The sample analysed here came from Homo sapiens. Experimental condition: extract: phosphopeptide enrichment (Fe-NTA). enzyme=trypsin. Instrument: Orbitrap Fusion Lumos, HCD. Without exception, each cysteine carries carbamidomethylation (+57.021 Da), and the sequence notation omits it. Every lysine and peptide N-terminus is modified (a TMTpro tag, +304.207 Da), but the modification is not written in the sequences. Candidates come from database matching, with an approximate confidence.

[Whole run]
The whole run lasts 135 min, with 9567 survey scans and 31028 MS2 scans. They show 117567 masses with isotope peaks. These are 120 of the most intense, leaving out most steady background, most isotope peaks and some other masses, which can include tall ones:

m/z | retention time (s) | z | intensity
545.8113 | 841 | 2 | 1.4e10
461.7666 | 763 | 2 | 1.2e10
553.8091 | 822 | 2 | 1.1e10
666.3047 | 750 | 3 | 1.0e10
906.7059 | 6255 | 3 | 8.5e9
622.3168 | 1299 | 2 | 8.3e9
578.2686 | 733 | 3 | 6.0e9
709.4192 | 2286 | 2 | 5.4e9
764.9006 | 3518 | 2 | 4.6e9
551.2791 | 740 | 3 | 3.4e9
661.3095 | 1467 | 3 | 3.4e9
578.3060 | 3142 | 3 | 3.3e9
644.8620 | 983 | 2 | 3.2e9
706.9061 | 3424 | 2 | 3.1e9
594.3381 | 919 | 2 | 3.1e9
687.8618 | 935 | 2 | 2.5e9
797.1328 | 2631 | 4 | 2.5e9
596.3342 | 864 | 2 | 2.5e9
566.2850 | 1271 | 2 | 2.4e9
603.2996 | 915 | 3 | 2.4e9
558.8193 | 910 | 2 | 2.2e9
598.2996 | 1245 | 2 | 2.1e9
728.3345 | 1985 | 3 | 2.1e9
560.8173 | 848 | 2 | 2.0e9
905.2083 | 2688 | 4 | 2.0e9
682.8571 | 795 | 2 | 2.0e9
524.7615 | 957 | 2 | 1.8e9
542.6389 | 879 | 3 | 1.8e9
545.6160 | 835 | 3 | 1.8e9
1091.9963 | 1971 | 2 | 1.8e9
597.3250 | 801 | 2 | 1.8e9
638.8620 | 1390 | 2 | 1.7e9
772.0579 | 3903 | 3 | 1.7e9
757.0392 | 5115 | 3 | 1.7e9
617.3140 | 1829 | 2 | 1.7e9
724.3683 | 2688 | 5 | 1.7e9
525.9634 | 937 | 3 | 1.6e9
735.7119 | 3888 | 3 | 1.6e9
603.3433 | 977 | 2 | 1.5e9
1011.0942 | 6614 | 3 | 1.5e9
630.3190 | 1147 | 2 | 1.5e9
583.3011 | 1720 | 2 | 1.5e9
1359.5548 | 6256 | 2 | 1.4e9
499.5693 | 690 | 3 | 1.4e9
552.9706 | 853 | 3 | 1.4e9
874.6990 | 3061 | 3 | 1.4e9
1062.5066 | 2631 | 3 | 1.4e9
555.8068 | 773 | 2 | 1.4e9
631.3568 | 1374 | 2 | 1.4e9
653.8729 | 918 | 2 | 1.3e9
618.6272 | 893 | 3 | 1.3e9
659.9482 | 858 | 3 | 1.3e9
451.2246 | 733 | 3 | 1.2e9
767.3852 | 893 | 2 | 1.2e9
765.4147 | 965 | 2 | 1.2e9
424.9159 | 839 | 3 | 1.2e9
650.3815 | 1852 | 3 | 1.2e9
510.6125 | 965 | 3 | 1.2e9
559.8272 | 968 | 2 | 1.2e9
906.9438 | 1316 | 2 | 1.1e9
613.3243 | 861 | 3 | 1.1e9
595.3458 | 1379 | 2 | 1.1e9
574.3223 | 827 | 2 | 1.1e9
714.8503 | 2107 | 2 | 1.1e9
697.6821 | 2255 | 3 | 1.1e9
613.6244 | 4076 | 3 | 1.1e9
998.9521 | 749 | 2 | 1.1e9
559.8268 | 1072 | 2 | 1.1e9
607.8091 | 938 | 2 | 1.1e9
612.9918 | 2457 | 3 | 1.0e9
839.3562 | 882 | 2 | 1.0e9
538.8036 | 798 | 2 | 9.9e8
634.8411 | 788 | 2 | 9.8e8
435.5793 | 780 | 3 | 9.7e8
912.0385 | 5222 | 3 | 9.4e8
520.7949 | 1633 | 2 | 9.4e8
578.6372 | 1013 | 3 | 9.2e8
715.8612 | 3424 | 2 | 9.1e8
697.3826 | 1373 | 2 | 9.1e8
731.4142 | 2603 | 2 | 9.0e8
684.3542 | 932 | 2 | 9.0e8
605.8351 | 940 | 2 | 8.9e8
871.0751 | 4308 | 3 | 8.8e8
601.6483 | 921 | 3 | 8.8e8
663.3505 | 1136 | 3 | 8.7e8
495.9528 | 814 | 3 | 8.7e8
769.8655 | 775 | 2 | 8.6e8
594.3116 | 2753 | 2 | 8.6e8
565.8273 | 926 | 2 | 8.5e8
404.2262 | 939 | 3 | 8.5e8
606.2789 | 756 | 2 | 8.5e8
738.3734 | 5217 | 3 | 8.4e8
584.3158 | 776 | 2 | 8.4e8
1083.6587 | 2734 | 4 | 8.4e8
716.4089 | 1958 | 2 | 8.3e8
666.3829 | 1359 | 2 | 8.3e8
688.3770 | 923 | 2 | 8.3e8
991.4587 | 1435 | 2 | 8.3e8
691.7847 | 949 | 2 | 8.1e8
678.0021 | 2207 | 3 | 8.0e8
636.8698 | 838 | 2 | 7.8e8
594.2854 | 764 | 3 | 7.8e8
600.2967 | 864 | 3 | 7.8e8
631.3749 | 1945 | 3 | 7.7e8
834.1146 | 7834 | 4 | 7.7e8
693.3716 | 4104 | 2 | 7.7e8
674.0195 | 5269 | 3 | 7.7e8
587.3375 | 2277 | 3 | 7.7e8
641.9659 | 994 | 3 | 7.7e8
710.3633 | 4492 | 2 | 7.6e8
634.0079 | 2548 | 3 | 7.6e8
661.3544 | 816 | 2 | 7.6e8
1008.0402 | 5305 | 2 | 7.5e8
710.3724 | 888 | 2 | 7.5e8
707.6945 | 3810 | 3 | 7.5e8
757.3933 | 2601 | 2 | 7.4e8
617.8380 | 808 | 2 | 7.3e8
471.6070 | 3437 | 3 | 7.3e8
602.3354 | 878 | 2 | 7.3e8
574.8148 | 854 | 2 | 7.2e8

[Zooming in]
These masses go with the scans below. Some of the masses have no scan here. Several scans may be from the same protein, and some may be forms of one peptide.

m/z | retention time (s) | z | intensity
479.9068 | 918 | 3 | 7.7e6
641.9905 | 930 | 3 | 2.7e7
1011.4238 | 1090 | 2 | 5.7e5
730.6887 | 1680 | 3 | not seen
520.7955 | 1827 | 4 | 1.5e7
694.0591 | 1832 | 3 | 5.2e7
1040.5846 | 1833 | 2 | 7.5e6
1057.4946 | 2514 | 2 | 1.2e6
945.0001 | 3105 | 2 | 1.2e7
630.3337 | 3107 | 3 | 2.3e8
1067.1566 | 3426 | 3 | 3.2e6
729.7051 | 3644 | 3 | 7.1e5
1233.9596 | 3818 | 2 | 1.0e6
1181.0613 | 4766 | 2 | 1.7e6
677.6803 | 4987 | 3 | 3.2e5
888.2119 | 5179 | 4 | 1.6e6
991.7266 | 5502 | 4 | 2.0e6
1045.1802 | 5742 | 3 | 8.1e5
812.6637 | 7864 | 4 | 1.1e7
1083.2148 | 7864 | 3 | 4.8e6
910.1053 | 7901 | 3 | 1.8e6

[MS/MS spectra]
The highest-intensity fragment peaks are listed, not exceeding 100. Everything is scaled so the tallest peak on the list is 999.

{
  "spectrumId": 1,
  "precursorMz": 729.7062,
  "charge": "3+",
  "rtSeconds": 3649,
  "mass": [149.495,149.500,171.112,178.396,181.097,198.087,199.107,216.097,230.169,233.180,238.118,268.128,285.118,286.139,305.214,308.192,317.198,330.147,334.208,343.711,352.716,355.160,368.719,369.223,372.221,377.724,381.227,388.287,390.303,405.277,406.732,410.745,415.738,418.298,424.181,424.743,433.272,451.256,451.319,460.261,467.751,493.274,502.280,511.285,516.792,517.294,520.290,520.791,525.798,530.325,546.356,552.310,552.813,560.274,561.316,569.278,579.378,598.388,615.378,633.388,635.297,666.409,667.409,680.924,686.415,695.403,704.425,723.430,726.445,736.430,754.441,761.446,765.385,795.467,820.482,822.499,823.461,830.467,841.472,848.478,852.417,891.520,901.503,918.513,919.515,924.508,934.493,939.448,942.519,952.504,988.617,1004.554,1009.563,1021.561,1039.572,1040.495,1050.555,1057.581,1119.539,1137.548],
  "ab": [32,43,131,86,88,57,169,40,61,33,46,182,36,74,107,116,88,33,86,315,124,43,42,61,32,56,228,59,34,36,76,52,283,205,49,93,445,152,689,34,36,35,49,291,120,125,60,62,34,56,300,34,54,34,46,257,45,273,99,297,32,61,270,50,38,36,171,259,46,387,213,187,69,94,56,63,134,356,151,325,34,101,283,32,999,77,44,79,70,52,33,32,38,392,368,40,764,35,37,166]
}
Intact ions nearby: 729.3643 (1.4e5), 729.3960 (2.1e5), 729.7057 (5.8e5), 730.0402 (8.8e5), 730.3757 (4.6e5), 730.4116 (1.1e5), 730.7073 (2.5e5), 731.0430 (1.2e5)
Peak annotations: 451.319 [y1+], 598.388 [y2+], 765.385 [y3+], 852.417 [y4+], 939.448 [y5+], 1040.495 [y6+], 1137.548 [y7+], 569.278 [y7++], 418.298 [b1+], 546.356 [b2+], 633.388 [b3+], 704.425 [b4+], 761.446 [b5+], 848.478 [b6+], 919.515 [b7+], 1050.555 [b8+], 667.409 [y3-H3PO4+], 334.208 [y3-H3PO4++], 754.441 [y4-H3PO4+], 377.724 [y4-H3PO4++], 841.472 [y5-H3PO4+], 942.519 [y6-H3PO4+], 1039.572 [y7-H3PO4+], 1119.539 [y7-H2O+], 520.290 [y7-H3PO4++], 560.274 [y7-H2O++], 615.378 [b3-H2O+], 686.415 [b4-H2O+], 830.467 [b6-H2O+], 901.503 [b7-H2O+], 390.303 [a1+], 820.482 [a6+], 891.520 [a7+], 171.112 [internal PT-CO], 181.097 [internal PT-H2O], 198.087 [internal QS-H2O], 199.107 [internal PT], 216.097 [internal QS], 268.128 [internal PTS-H2O], 286.139 [internal PTS], 330.147 [internal MPT], 305.214 [whole tag], 520.791 [y7-H3PO4++ M+1]
Shortlist:
1) LQSAGSAMPTSSS[+79.9663]FK, probability 0.99

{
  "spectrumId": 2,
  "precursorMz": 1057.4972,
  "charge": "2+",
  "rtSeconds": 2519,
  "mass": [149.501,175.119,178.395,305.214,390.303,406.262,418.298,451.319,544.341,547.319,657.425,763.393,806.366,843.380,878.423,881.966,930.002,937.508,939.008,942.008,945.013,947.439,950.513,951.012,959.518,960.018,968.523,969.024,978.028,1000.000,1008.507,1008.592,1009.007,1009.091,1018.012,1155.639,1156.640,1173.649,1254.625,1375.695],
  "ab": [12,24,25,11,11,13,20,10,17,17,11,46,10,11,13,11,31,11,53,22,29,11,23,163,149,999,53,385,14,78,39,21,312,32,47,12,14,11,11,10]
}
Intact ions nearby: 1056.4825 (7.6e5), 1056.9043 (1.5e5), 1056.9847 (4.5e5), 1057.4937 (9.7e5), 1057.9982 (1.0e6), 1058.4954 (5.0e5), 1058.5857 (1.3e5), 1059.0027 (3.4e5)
Peak annotations: 175.119 [y1+], 547.319 [y5+], 763.393 [y7+], 878.423 [y8+], 418.298 [b1+], 947.439 [y9-H3PO4+], 544.341 [b3-H3PO4+], 657.425 [b4-H3PO4+], 390.303 [a1+], 1008.507 [parent-H3PO4++], 305.214 [whole tag]
Shortlist:
1) LGS[+79.9663]LSARS[+79.9663]DSEATISR, probability 0.70
2) LGS[+79.9663]LS[+79.9663]ARSDSEATISR, probability 0.10
3) LGSLS[+79.9663]ARS[+79.9663]DSEATISR, probability 0.05

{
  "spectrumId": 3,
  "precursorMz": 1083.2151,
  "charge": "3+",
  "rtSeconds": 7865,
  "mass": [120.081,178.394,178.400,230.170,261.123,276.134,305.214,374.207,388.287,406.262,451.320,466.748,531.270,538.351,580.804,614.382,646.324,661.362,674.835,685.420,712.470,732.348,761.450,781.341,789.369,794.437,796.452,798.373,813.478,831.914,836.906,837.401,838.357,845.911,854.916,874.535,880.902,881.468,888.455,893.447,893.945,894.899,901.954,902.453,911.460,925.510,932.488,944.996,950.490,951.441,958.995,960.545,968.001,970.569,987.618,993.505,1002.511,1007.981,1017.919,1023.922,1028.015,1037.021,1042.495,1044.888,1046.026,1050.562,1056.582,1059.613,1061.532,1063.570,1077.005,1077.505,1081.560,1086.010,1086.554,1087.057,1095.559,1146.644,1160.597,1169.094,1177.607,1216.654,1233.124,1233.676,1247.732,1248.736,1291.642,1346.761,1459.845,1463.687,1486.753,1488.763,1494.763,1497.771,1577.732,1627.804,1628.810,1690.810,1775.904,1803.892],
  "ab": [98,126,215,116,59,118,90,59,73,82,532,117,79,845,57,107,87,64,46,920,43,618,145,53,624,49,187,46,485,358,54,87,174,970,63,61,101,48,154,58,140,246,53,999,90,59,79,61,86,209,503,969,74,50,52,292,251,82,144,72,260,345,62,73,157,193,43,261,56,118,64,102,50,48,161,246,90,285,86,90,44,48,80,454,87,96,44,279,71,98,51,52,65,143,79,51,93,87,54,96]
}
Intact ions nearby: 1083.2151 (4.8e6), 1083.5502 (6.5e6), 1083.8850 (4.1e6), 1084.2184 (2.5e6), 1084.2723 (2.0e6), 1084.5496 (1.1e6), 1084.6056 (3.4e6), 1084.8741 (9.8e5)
Peak annotations: 451.320 [y1+], 538.351 [y2+], 685.420 [y3+], 813.478 [y4+], 960.545 [y5+], 1059.613 [y6+], 1146.644 [y7+], 1233.676 [y8+], 1346.761 [y9+], 1459.845 [y10+], 406.262 [b1+], 781.341 [b10++], 838.357 [b11++], 894.899 [b12++], 951.441 [b13++], 1007.981 [b14++], 796.452 [y4-NH3+], 1216.654 [y8-NH3+], 661.362 [b3-H3PO4+], 932.488 [b5-H3PO4+], 466.748 [b5-H3PO4++], 1061.532 [b6-H3PO4+], 531.270 [b6-H3PO4++], 1160.597 [b7-H3PO4+], 580.804 [b7-H3PO4++], 1291.642 [b8-H3PO4+], 646.324 [b8-H3PO4++], 674.835 [b9-H3PO4++], 1463.687 [b10-H3PO4+], 732.348 [b10-H3PO4++], 1577.732 [b11-H3PO4+], 789.369 [b11-H3PO4++], 1690.810 [b12-H3PO4+], 845.911 [b12-H3PO4++], 1803.892 [b13-H3PO4+], 902.453 [b13-H3PO4++], 958.995 [b14-H3PO4++], 1002.511 [b15-H3PO4++], 1042.495 [b15-H2O++], 1046.026 [b16-H3PO4++], 1086.010 [b16-H2O++], 1095.559 [b17-H3PO4++], 1169.094 [b18-H3PO4++], 1233.124 [b19-H3PO4++], 1050.562 [parent-H3PO4+++], 276.134 [internal FQ], 120.081 [imm. F], 305.214 [whole tag]
Shortlist:
1) TWS[+79.9663]RDEVMGDNLLLSSVFQFSK, probability 0.95

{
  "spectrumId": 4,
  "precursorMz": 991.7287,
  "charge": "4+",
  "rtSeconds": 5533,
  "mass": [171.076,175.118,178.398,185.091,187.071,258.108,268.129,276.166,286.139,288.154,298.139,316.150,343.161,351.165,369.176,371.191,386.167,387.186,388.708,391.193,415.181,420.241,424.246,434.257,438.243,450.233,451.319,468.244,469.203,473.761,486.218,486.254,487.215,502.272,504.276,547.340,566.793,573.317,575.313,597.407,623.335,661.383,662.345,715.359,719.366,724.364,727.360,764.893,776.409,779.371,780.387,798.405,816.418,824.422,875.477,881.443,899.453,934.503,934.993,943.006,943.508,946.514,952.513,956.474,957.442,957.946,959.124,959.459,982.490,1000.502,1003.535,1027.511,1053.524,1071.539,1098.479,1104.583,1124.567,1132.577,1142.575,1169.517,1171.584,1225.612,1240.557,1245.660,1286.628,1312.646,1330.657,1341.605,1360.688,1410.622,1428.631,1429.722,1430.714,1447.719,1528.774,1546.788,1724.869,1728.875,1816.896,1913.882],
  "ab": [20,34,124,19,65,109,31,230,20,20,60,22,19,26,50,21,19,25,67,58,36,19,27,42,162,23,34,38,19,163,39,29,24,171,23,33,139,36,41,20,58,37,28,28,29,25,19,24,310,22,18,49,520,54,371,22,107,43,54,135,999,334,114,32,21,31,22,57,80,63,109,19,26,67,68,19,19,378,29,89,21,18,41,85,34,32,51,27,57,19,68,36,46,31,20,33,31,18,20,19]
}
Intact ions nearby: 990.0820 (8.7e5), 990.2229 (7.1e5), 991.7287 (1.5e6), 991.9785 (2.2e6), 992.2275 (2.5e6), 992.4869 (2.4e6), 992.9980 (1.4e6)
Peak annotations: 175.118 [y1+], 276.166 [y2+], 391.193 [y3+], 504.276 [y4+], 575.313 [y5+], 662.345 [y6+], 719.366 [y7+], 816.418 [y8+], 1098.479 [y10+], 1169.517 [y11+], 1240.557 [y12+], 1341.605 [y13+], 1428.631 [y14+], 1913.882 [y19+], 957.442 [y19++], 434.257 [b1+], 547.340 [b2+], 661.383 [b3+], 776.409 [b4+], 875.477 [b5+], 946.514 [b6+], 1003.535 [b7+], 1132.577 [b8+], 1245.660 [b9+], 1360.688 [b10+], 1447.719 [b11+], 1546.788 [b12+], 798.405 [y8-H2O+], 899.453 [y9-H3PO4+], 450.233 [y9-H3PO4++], 1000.502 [y10-H3PO4+], 1071.539 [y11-H3PO4+], 1142.575 [y12-H3PO4+], 1330.657 [y14-H3PO4+], 1410.622 [y14-H2O+], 715.359 [y15-H3PO4++], 1429.722 [b11-H2O+], 1528.774 [b12-H2O+], 1104.583 [a8+], 185.091 [internal PS], 187.071 [internal GE], 258.108 [internal AGE], 286.139 [internal DVA], 288.154 [internal SVT], 298.139 [internal IDS-H2O], 316.150 [internal IDS], 343.161 [internal IND], 371.191 [internal AGEI], 387.186 [internal PSTT], 415.181 [internal GEID], 486.254 [internal PSTTV], 957.946 [y19++ M+1], 1430.714 [b11-H2O+ M+1]
Shortlist:
1) EINDVAGEIDSVTSSGTAPSTTVSTAATT[+79.9663]PGSAIDTR, probability 0.98

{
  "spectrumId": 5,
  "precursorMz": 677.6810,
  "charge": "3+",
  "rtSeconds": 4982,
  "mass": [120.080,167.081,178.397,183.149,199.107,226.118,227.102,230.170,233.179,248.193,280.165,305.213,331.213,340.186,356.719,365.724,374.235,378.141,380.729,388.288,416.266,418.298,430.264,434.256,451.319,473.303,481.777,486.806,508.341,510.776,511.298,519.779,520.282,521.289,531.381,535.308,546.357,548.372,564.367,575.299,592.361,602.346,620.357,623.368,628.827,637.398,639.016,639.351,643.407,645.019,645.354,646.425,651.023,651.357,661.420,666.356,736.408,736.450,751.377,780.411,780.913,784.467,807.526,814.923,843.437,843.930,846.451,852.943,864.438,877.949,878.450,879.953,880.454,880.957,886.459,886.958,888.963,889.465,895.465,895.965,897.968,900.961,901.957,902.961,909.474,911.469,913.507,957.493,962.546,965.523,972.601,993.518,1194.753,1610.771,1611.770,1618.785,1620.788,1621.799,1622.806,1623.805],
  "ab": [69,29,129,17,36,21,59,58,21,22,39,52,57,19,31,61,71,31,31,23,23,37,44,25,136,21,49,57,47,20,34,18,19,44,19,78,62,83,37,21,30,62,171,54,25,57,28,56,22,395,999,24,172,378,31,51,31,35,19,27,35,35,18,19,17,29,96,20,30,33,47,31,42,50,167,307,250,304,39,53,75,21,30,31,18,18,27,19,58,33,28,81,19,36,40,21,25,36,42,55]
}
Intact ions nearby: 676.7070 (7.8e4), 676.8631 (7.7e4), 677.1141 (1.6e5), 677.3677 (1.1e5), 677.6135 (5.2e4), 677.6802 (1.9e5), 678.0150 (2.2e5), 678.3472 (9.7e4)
Peak annotations: 451.319 [y1+], 637.398 [y2+], 784.467 [y3+], 913.507 [y4+], 535.308 [y5++], 666.356 [y7++], 780.411 [y9++], 473.303 [b2-H3PO4+], 602.346 [b3-H3PO4+], 864.438 [b5-H3PO4+], 510.776 [b6-H3PO4++], 575.299 [b7-H3PO4++], 645.019 [parent-H3PO4+++], 120.080 [imm. F], 305.213 [whole tag], 780.913 [y9++ M+1]
Shortlist:
1) S[+79.9663]VEFDREFWK, probability 0.99

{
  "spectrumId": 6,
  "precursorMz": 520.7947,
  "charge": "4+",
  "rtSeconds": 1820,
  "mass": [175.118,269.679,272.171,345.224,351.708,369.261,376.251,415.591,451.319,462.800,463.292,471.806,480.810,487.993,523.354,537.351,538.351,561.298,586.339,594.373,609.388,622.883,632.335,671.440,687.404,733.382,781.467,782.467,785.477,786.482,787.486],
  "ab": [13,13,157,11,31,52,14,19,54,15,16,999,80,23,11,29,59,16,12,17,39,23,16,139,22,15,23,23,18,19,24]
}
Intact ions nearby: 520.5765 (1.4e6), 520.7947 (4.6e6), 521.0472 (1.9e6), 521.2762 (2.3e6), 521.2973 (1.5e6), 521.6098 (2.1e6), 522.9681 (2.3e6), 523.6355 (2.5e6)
Peak annotations: 451.319 [y1+], 538.351 [y2+], 269.679 [y2++], 609.388 [y3+], 369.261 [b1++], 586.339 [b5++], 480.810 [b4-H3PO4++], 537.351 [b5-H3PO4++], 594.373 [b6-H3PO4++], 622.883 [b7-H3PO4++], 687.404 [b8-H3PO4++]
Shortlist:
1) KPS[+79.9663]GLNGEASK, probability 0.99

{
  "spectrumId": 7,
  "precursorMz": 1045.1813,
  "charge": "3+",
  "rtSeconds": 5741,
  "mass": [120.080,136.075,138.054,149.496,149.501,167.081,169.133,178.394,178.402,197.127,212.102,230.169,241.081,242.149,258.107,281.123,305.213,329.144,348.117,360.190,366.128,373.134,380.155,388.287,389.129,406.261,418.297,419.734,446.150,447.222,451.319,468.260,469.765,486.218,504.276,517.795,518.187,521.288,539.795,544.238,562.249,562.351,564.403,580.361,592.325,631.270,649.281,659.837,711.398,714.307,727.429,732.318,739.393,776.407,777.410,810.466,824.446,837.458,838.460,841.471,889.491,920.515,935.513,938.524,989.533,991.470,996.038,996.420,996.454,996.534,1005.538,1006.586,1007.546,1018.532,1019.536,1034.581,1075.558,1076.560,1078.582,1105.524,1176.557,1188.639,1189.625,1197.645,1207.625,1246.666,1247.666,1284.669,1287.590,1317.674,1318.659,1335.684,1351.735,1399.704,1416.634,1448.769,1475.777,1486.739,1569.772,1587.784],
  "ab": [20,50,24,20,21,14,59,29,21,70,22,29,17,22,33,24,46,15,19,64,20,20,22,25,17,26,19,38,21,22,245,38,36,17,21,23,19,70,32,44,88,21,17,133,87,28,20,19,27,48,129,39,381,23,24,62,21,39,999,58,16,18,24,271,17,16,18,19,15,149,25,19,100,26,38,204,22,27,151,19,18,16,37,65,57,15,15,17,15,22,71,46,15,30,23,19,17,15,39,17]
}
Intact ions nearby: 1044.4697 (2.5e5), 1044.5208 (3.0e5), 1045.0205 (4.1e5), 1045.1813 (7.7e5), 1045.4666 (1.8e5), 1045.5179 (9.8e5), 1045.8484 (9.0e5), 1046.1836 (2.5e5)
Peak annotations: 451.319 [y1+], 580.361 [y2+], 727.429 [y3+], 841.471 [y4+], 938.524 [y5+], 469.765 [y5++], 1105.524 [y6+], 1176.557 [y7+], 406.261 [b1+], 521.288 [b2+], 592.325 [b3+], 739.393 [b4+], 838.460 [b5+], 935.513 [b6+], 1034.581 [b7+], 1197.645 [b8+], 1284.669 [b9+], 1399.704 [b10+], 1486.739 [b11+], 1587.784 [b12+], 562.351 [y2-H2O+], 824.446 [y4-NH3+], 920.515 [y5-H2O+], 1007.546 [y6-H3PO4+], 504.276 [y6-H3PO4++], 1078.582 [y7-H3PO4+], 539.795 [y7-H3PO4++], 1207.625 [y8-H3PO4+], 1287.590 [y8-H2O+], 1335.684 [y9-H3PO4+], 1416.634 [y9-NH3+], 1448.769 [y10-H3PO4+], 1569.772 [b12-H2O+], 711.398 [a4+], 810.466 [a5+], 1006.586 [a7+], 169.133 [internal VP-CO], 197.127 [internal VP], 212.102 [internal PN], 242.149 [internal IQ], 258.107 [internal QE], 329.144 [internal QEA], 348.117 [internal YSD-H2O], 360.190 [internal PVY], 366.128 [internal YSD], 447.222 [internal PVYS], 562.249 [internal PVYSD], 649.281 [internal PVYSDS], 120.080 [imm. F], 136.075 [imm. Y], 305.213 [whole tag]
Shortlist:
1) TDAFVPVYSDSTIQEAS[+79.9663]PNFEK, probability 0.99

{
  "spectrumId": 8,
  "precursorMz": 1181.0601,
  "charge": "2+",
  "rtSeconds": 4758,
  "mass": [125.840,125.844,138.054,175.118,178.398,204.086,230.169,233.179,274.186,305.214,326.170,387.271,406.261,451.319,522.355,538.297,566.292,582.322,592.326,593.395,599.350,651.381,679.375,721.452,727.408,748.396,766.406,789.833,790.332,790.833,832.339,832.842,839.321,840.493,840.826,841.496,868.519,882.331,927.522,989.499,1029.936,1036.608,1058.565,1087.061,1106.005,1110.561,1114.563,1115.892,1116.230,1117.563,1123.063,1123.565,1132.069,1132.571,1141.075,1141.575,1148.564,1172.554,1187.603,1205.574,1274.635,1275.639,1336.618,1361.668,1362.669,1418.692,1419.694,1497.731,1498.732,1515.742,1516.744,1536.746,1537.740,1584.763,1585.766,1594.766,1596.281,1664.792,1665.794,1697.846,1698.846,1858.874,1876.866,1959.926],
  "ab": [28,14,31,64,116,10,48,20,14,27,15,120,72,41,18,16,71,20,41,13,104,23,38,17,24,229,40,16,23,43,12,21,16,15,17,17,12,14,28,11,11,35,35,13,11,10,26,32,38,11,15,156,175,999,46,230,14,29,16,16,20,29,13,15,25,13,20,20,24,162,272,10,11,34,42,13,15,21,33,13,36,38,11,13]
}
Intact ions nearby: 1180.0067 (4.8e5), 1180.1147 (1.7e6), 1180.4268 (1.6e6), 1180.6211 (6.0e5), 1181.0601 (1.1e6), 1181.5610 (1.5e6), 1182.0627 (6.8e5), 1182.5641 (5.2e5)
Peak annotations: 175.118 [y1+], 274.186 [y2+], 387.271 [y3+], 599.350 [y5+], 727.408 [y6+], 840.493 [y7+], 927.522 [y8+], 1058.565 [y9+], 1187.603 [y10+], 1274.635 [y11+], 1361.668 [y12+], 1418.692 [y13+], 1515.742 [y14+], 406.261 [b1+], 566.292 [b2+], 679.375 [b3+], 582.322 [y5-NH3+], 1497.731 [y14-H2O+], 1584.763 [y15-H3PO4+], 1697.846 [y16-H3PO4+], 748.396 [b4-H3PO4+], 989.499 [b7-H3PO4+], 1205.574 [b9-H3PO4+], 1336.618 [b10-H3PO4+], 1664.792 [b13-H3PO4+], 1876.866 [b15-H3PO4+], 538.297 [a2+], 651.381 [a3+], 1132.069 [parent-H3PO4++], 1172.554 [parent-NH3++], 326.170 [internal PDL], 305.214 [whole tag], 1275.639 [y11+ M+1], 1362.669 [y12+ M+1], 1419.694 [y13+ M+1], 1498.732 [y14-H2O+ M+1], 1516.744 [y14+ M+1], 1585.766 [y15-H3PO4+ M+1], 1665.794 [b13-H3PO4+ M+1]
Shortlist:
1) TCLS[+79.9663]PGSSEMSLQPDLVR, probability 0.99

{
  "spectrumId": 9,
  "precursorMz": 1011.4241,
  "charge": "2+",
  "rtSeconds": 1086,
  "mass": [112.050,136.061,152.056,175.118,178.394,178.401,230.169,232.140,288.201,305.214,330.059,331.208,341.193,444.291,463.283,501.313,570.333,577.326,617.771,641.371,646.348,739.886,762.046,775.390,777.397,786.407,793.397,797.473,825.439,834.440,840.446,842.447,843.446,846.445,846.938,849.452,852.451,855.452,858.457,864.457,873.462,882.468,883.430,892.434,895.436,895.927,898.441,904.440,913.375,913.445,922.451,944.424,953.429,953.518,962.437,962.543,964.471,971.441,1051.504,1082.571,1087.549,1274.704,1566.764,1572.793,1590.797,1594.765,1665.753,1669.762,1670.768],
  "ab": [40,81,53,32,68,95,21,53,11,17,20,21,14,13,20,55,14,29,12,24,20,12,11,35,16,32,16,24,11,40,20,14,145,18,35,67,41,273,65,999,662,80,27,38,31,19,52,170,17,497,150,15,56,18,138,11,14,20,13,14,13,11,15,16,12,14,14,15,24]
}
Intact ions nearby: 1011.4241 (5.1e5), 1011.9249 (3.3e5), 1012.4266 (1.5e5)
Peak annotations: 175.118 [y1+], 232.140 [y2+], 331.208 [y3+], 444.291 [y4+], 501.313 [y5+], 463.283 [b2+], 577.326 [b4+], 793.397 [b6+], 570.333 [y6-H3PO4+], 641.371 [y7-H3PO4+], 797.473 [y8-H3PO4+], 964.471 [y9-H3PO4+], 646.348 [b5-H2O+], 775.390 [b6-H2O+], 962.437 [parent-H3PO4++], 305.214 [whole tag]
Shortlist:
1) GTGGSES[+79.9663]S[+79.9663]RAS[+79.9663]GLVGR, probability 0.45
2) GTGGS[+79.9663]ESS[+79.9663]RAS[+79.9663]GLVGR, probability 0.35
3) GTGGS[+79.9663]ES[+79.9663]SRAS[+79.9663]GLVGR, probability 0.05

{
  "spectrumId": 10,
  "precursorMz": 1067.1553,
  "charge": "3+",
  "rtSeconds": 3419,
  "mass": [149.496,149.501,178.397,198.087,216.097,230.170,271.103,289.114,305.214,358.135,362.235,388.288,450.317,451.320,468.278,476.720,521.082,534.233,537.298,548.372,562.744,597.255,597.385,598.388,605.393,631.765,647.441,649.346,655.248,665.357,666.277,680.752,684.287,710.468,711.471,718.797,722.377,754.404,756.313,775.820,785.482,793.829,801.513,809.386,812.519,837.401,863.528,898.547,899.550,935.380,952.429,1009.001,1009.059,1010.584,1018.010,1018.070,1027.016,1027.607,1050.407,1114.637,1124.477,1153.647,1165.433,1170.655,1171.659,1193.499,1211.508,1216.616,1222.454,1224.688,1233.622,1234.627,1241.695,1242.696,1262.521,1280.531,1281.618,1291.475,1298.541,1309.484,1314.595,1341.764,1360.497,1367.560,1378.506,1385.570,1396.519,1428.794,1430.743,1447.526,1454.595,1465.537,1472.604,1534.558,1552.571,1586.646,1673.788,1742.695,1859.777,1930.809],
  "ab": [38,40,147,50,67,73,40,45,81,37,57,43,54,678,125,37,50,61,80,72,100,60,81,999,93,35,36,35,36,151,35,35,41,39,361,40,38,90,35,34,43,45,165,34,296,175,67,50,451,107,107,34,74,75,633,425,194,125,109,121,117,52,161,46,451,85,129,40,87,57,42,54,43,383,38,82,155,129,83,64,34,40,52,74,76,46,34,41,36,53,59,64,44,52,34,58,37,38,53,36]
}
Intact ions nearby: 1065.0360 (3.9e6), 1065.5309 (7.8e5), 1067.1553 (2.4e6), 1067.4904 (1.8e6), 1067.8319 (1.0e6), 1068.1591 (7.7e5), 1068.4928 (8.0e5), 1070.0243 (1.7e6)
Peak annotations: 451.320 [y1+], 598.388 [y2+], 711.471 [y3+], 812.519 [y4+], 899.550 [y5+], 1027.607 [y6+], 1114.637 [y7+], 1171.659 [y8+], 1242.696 [y9+], 1341.764 [y10+], 1428.794 [y11+], 1018.010 [y19++], 468.278 [b1+], 935.380 [b5+], 1050.407 [b6+], 1165.433 [b7+], 1222.454 [b8+], 1309.484 [b9+], 1396.519 [b10+], 1010.584 [y6-NH3+], 1153.647 [y8-H2O+], 1224.688 [y9-H2O+], 1009.001 [y19-H2O++], 537.298 [b2-H3PO4+], 665.357 [b3-H3PO4+], 722.377 [b4-H3PO4+], 837.401 [b5-H3PO4+], 952.429 [b6-H3PO4+], 1124.477 [b8-H3PO4+], 1211.508 [b9-H3PO4+], 1291.475 [b9-H2O+], 1298.541 [b10-H3PO4+], 1378.506 [b10-H2O+], 1385.570 [b11-H3PO4+], 1465.537 [b11-H2O+], 1472.604 [b12-H3PO4+], 1552.571 [b12-H2O+], 1586.646 [b14-H3PO4+], 1859.777 [b17-H3PO4+], 1930.809 [b18-H3PO4+], 198.087 [internal SQ-H2O], 216.097 [internal SQ], 289.114 [internal SSGG], 305.214 [whole tag]
Shortlist:
1) YS[+79.9663]QGDDDGSSSSGGSSVAGSQSTLFK, probability 0.99

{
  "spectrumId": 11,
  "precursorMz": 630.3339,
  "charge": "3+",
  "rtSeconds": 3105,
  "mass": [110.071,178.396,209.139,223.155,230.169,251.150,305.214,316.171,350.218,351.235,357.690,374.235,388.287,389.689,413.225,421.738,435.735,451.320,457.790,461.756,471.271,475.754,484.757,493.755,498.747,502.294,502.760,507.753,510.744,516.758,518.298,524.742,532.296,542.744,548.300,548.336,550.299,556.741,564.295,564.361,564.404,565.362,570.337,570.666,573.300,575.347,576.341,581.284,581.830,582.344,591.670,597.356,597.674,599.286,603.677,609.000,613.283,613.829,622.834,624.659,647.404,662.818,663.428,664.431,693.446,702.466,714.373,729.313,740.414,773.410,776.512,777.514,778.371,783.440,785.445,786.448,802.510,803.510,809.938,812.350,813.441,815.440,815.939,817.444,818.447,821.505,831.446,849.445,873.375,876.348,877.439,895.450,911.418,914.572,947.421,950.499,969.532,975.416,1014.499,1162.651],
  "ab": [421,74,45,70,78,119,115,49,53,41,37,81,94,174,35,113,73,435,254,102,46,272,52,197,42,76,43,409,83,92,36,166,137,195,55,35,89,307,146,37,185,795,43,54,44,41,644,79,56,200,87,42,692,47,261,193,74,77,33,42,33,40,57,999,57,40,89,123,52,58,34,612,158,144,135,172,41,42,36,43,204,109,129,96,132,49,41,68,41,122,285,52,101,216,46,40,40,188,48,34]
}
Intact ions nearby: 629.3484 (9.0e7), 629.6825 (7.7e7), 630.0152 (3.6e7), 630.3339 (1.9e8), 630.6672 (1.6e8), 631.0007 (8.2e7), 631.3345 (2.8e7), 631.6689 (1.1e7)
Peak annotations: 451.320 [y1+], 565.362 [y2+], 664.431 [y3+], 777.514 [y4+], 914.572 [y5+], 457.790 [y5++], 729.313 [b3+], 876.348 [b4+], 975.416 [b5+], 556.741 [b6++], 613.283 [b7++], 662.818 [b8++], 548.336 [y2-NH3+], 647.404 [y3-NH3+], 502.294 [b2-H3PO4+], 778.371 [b4-H3PO4+], 812.350 [b4-CH4SO+], 877.439 [b5-H3PO4+], 911.418 [b5-CH4SO+], 1014.499 [b6-H3PO4+], 507.753 [b6-H3PO4++], 564.295 [b7-H3PO4++], 613.829 [b8-H3PO4++], 947.421 [a5+], 597.674 [parent-H3PO4+++], 609.000 [parent-CH4SO+++], 624.659 [parent-NH3+++], 223.155 [internal HL-CO], 251.150 [internal HL], 350.218 [internal VHL], 110.071 [imm. H], 305.214 [whole tag]
Shortlist:
1) S[+79.9663]QEM[+15.9949]VHLVNK, probability 0.99

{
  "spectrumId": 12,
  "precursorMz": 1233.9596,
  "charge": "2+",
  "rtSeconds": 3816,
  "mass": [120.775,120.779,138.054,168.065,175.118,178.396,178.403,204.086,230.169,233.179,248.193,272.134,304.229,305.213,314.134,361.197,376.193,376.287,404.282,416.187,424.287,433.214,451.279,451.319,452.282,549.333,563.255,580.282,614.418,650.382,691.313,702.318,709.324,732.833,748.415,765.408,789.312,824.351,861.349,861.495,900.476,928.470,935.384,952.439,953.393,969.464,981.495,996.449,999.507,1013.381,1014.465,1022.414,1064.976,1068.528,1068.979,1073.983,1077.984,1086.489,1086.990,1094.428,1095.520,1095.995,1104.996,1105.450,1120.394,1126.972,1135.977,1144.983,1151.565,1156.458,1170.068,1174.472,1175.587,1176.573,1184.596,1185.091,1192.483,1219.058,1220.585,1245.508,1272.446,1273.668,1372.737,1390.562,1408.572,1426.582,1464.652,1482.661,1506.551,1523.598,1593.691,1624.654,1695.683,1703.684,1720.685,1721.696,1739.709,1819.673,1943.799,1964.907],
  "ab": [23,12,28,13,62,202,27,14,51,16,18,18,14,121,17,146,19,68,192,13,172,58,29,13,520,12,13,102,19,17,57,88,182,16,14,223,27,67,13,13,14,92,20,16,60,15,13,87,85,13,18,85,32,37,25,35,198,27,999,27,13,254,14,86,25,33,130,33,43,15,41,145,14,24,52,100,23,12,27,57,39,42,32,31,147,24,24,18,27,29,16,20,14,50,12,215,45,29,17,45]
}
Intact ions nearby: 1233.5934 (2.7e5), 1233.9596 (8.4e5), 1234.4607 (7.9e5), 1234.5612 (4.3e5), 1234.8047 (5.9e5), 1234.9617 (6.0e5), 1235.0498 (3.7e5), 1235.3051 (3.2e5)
Peak annotations: 175.118 [y1+], 376.193 [y3+], 433.214 [y4+], 580.282 [y5+], 709.324 [y6+], 824.351 [y7+], 953.393 [y8+], 1120.394 [y9+], 452.282 [b1+], 549.333 [b2+], 650.382 [b3+], 765.408 [b4+], 928.470 [b5+], 999.507 [b6+], 272.134 [y2-NH3+], 416.187 [y4-NH3+], 563.255 [y5-NH3+], 691.313 [y6-H2O+], 935.384 [y8-H2O+], 1022.414 [y9-H3PO4+], 981.495 [b6-H2O+], 1068.528 [b7-H3PO4+], 424.287 [a1+], 900.476 [a5+], 314.134 [internal PTD], 305.213 [whole tag]
Shortlist:
1) FPTDYAS[+79.9663]T[+79.9663]S[+79.9663]EDEFGSNR, probability 0.99

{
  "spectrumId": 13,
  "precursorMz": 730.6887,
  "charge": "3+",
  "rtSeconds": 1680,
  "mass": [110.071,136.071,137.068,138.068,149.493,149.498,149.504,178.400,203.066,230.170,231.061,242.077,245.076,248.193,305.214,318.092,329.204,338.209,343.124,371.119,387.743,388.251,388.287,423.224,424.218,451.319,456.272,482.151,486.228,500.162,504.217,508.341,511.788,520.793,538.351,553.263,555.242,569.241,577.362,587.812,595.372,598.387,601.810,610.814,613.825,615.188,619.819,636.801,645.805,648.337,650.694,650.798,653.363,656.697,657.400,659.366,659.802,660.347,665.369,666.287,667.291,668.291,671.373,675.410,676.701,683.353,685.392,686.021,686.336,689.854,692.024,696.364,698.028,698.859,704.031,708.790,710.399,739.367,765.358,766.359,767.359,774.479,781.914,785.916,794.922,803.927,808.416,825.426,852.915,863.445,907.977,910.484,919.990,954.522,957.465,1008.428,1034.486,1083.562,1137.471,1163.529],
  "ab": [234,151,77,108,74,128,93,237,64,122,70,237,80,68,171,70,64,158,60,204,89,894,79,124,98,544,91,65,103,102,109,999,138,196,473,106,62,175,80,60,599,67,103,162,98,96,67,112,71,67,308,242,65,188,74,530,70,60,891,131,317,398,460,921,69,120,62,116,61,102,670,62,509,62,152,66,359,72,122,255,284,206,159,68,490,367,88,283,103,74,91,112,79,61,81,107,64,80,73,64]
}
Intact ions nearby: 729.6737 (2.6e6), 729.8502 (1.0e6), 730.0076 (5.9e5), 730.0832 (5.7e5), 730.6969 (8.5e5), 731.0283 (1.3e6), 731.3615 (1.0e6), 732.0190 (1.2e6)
Peak annotations: 451.319 [y1+], 538.351 [y2+], 675.410 [y3+], 338.209 [y3++], 774.479 [y4+], 387.743 [y4++], 456.272 [y5++], 520.793 [y6++], 613.825 [y8++], 852.915 [y12++], 486.228 [b1+], 696.364 [b3+], 708.790 [b9++], 657.400 [y3-H2O+], 329.204 [y3-H2O++], 511.788 [y6-H2O++], 648.337 [y9-H3PO4++], 698.859 [y10-H3PO4++], 803.927 [y12-H3PO4++], 598.387 [b3-H3PO4+], 659.802 [b9-H3PO4++], 698.028 [parent-H3PO4+++], 110.071 [imm. H], 305.214 [whole tag]
Shortlist:
1) T[+79.9663]PLTS[+79.9663]ADEHVHSK, probability 0.90
2) T[+79.9663]PLT[+79.9663]SADEHVHSK, probability 0.10

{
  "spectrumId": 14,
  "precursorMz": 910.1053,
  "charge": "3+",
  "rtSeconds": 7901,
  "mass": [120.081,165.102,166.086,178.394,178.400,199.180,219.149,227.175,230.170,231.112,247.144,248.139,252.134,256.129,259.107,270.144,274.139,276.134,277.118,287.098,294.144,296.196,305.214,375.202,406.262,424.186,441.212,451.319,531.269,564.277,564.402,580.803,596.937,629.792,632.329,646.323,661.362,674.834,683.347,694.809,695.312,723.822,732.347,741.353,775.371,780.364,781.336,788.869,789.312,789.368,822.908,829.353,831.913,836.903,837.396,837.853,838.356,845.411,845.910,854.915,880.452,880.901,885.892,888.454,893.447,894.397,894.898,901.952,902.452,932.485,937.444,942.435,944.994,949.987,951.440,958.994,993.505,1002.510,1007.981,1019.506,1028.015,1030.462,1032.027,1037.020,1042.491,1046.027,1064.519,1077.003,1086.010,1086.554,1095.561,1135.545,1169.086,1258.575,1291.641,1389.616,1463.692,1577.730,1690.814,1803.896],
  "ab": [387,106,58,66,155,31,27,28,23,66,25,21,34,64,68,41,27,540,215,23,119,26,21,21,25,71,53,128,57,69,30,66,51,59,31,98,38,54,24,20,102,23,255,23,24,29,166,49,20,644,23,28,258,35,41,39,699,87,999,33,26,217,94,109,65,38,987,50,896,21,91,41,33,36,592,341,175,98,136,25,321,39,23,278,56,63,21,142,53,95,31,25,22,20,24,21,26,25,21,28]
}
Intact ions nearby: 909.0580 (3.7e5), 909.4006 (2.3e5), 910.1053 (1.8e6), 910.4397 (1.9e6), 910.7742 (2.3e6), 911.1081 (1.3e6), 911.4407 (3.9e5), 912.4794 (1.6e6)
Relative to scan 3, this peptide measures about 519.33 Da lighter. The peaks in common include that scan's b1+, b10++, b11++, b12++, b13++ and b14++. Moved by the same mass: that scan's y3+ to 166.086 (y1+ here), y4+ to 294.144 (y2+ here), y5+ to 441.212 (y3+ here).
Peak annotations: 166.086 [y1+], 294.144 [y2+], 441.212 [y3+], 406.262 [b1+], 1030.462 [b5+], 1258.575 [b7+], 629.792 [b7++], 1389.616 [b8+], 695.312 [b8++], 723.822 [b9++], 781.336 [b10++], 838.356 [b11++], 894.898 [b12++], 951.440 [b13++], 1007.981 [b14++], 276.134 [y2-H2O+], 277.118 [y2-NH3+], 424.186 [y3-NH3+], 661.362 [b3-H3PO4+], 932.485 [b5-H3PO4+], 531.269 [b6-H3PO4++], 580.803 [b7-H3PO4++], 1291.641 [b8-H3PO4+], 646.323 [b8-H3PO4++], 674.834 [b9-H3PO4++], 1463.692 [b10-H3PO4+], 732.347 [b10-H3PO4++], 1577.730 [b11-H3PO4+], 789.368 [b11-H3PO4++], 829.353 [b11-H2O++], 1690.814 [b12-H3PO4+], 845.910 [b12-H3PO4++], 885.892 [b12-H2O++], 1803.896 [b13-H3PO4+], 902.452 [b13-H3PO4++], 942.435 [b13-H2O++], 958.994 [b14-H3PO4++], 1002.510 [b15-H3PO4++], 1042.491 [b15-H2O++], 1046.027 [b16-H3PO4++], 1086.010 [b16-H2O++], 1095.561 [b17-H3PO4++], 1135.545 [b17-H2O++], 1169.086 [b18-H3PO4++], 199.180 [internal LL-CO], 219.149 [internal VF-CO], 227.175 [internal LL], 247.144 [internal VF], 256.129 [internal SSV-H2O], 274.139 [internal SSV], 287.098 [internal GDN], 375.202 [internal VFQ], 120.081 [imm. F], 305.214 [whole tag]
Shortlist:
1) TWS[+79.9663]RDEVMGDNLLLSSVFQF, probability 0.98

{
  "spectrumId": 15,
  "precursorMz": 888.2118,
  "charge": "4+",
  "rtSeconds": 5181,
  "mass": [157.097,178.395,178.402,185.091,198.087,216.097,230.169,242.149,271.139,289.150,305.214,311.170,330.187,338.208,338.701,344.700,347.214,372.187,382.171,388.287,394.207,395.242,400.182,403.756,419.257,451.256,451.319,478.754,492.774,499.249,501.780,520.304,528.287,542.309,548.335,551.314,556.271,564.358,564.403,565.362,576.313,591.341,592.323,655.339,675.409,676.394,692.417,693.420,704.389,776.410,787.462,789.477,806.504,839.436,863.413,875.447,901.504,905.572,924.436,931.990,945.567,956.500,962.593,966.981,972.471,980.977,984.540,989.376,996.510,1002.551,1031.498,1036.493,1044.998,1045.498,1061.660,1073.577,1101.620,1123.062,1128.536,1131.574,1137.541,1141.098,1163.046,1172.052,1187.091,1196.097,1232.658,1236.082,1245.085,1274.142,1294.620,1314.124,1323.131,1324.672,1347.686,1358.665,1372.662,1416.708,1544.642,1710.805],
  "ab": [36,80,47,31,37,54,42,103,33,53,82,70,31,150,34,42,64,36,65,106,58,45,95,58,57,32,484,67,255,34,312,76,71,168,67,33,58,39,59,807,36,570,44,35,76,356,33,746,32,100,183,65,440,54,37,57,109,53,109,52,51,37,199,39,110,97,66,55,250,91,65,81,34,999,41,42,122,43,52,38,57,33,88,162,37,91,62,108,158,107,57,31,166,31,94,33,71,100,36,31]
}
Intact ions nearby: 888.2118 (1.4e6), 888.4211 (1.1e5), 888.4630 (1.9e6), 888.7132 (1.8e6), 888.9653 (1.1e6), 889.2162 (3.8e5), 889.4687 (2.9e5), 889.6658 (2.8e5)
Peak annotations: 451.319 [y1+], 565.362 [y2+], 693.420 [y3+], 347.214 [y3++], 806.504 [y4+], 403.756 [y4++], 905.572 [y5+], 962.593 [y6+], 1061.660 [y7+], 419.257 [b1+], 520.304 [b2+], 591.341 [b3+], 787.462 [b5+], 901.504 [b6+], 1002.551 [b7+], 1101.620 [b8+], 1232.658 [b9+], 1347.686 [b10+], 1710.805 [b13+], 924.436 [b14++], 980.977 [b15++], 1045.498 [b16++], 1137.541 [b18++], 1245.085 [b20++], 1294.620 [b21++], 1323.131 [b22++], 1372.662 [b23++], 548.335 [y2-NH3+], 675.409 [y3-H2O+], 676.394 [y3-NH3+], 338.701 [y3-NH3++], 789.477 [y4-NH3+], 395.242 [y4-NH3++], 945.567 [y6-NH3+], 984.540 [b7-H2O+], 1416.708 [b11-H3PO4+], 875.447 [b14-H3PO4++], 931.990 [b15-H3PO4++], 972.471 [b15-NH3++], 996.510 [b16-H3PO4++], 1036.493 [b16-H2O++], 1128.536 [b18-H2O++], 1172.052 [b19-H2O++], 1196.097 [b20-H3PO4++], 1236.082 [b20-H2O++], 1274.142 [b22-H3PO4++], 1314.124 [b22-H2O++], 157.097 [internal VG], 185.091 [internal PS], 198.087 [internal NT-H2O], 216.097 [internal NT], 242.149 [internal IQ], 311.170 [internal PVN], 372.187 [internal SQVG], 400.182 [internal PSSQ], 499.249 [internal PSSQV], 556.271 [internal PSSQVG], 576.313 [internal PVHLE], 305.214 [whole tag]
Shortlist:
1) NTAPVNTVMDS[+79.9663]PVHLEPSSQVGVIQNK, probability 0.99

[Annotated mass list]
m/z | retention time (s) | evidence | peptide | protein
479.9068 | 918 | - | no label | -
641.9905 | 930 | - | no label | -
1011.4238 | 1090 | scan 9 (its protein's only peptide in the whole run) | GTGGSES[+79.9663]S[+79.9663]RAS[+79.9663]GLVGR (site uncertain) | SUN2 (rests on one peptide)
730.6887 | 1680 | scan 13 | T[+79.9663]PLTS[+79.9663]ADEHVHSK (site uncertain) | CEP170
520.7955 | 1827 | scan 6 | KPS[+79.9663]GLNGEASK | CD44
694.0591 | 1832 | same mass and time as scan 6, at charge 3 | KPS[+79.9663]GLNGEASK | CD44
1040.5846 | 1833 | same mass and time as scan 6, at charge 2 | KPS[+79.9663]GLNGEASK | CD44
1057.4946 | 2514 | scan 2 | LGS[+79.9663]LSARS[+79.9663]DSEATISR (site uncertain) | CEP170
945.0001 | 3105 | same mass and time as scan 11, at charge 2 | S[+79.9663]QEM[+15.9949]VHLVNK | CD44
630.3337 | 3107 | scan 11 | S[+79.9663]QEM[+15.9949]VHLVNK | CD44
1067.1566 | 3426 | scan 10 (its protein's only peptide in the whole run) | YS[+79.9663]QGDDDGSSSSGGSSVAGSQSTLFK | SUN2 (rests on one peptide)
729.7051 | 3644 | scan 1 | LQSAGSAMPTSSS[+79.9663]FK | CEP170
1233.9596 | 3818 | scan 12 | FPTDYAS[+79.9663]T[+79.9663]S[+79.9663]EDEFGSNR | CEP170
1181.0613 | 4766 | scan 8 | TCLS[+79.9663]PGSSEMSLQPDLVR | ANKRD12
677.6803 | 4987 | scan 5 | S[+79.9663]VEFDREFWK | ANKRD12
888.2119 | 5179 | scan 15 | NTAPVNTVMDS[+79.9663]PVHLEPSSQVGVIQNK | ANKRD12
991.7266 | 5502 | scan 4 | EINDVAGEIDSVTSSGTAPSTTVSTAATT[+79.9663]PGSAIDTR | CEP170
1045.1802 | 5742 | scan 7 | TDAFVPVYSDSTIQEAS[+79.9663]PNFEK | ANKRD12
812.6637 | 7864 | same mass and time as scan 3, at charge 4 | TWS[+79.9663]RDEVMGDNLLLSSVFQFSK | CEP170 (or a close relative)
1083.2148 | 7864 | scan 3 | TWS[+79.9663]RDEVMGDNLLLSSVFQFSK | CEP170 (or a close relative)
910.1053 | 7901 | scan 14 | TWS[+79.9663]RDEVMGDNLLLSSVFQF | CEP170 (or a close relative)

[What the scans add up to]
- Scans 1, 2, 3, 4, 12, 13 and 14: 7 peptides of Centrosomal protein of 170 kDa (CEP170, Q5SW79). These scans cover residues 1055-1067, 1158-1173, 1233-1249, 1268-1282, 1315-1351 and 1405-1426 of its 1584 residues. 2 of the peptides could also come from a close relative.
- Scans 5, 7, 8 and 15: 4 peptides of Ankyrin repeat domain-containing protein 12 (ANKRD12, Q6UB98). These scans cover residues 565-582, 688-697, 1391-1417 and 1557-1578 of its 2062 residues.
- Scans 6 and 11: 2 peptides of CD44 antigen (CD44, P16070). These scans cover residues 695-715 of its 742 residues.
- Scans 9 and 10: 2 peptides of SUN domain-containing protein 2 (SUN2, Q9UH99). These scans cover residues 11-36 and 106-121 of its 717 residues.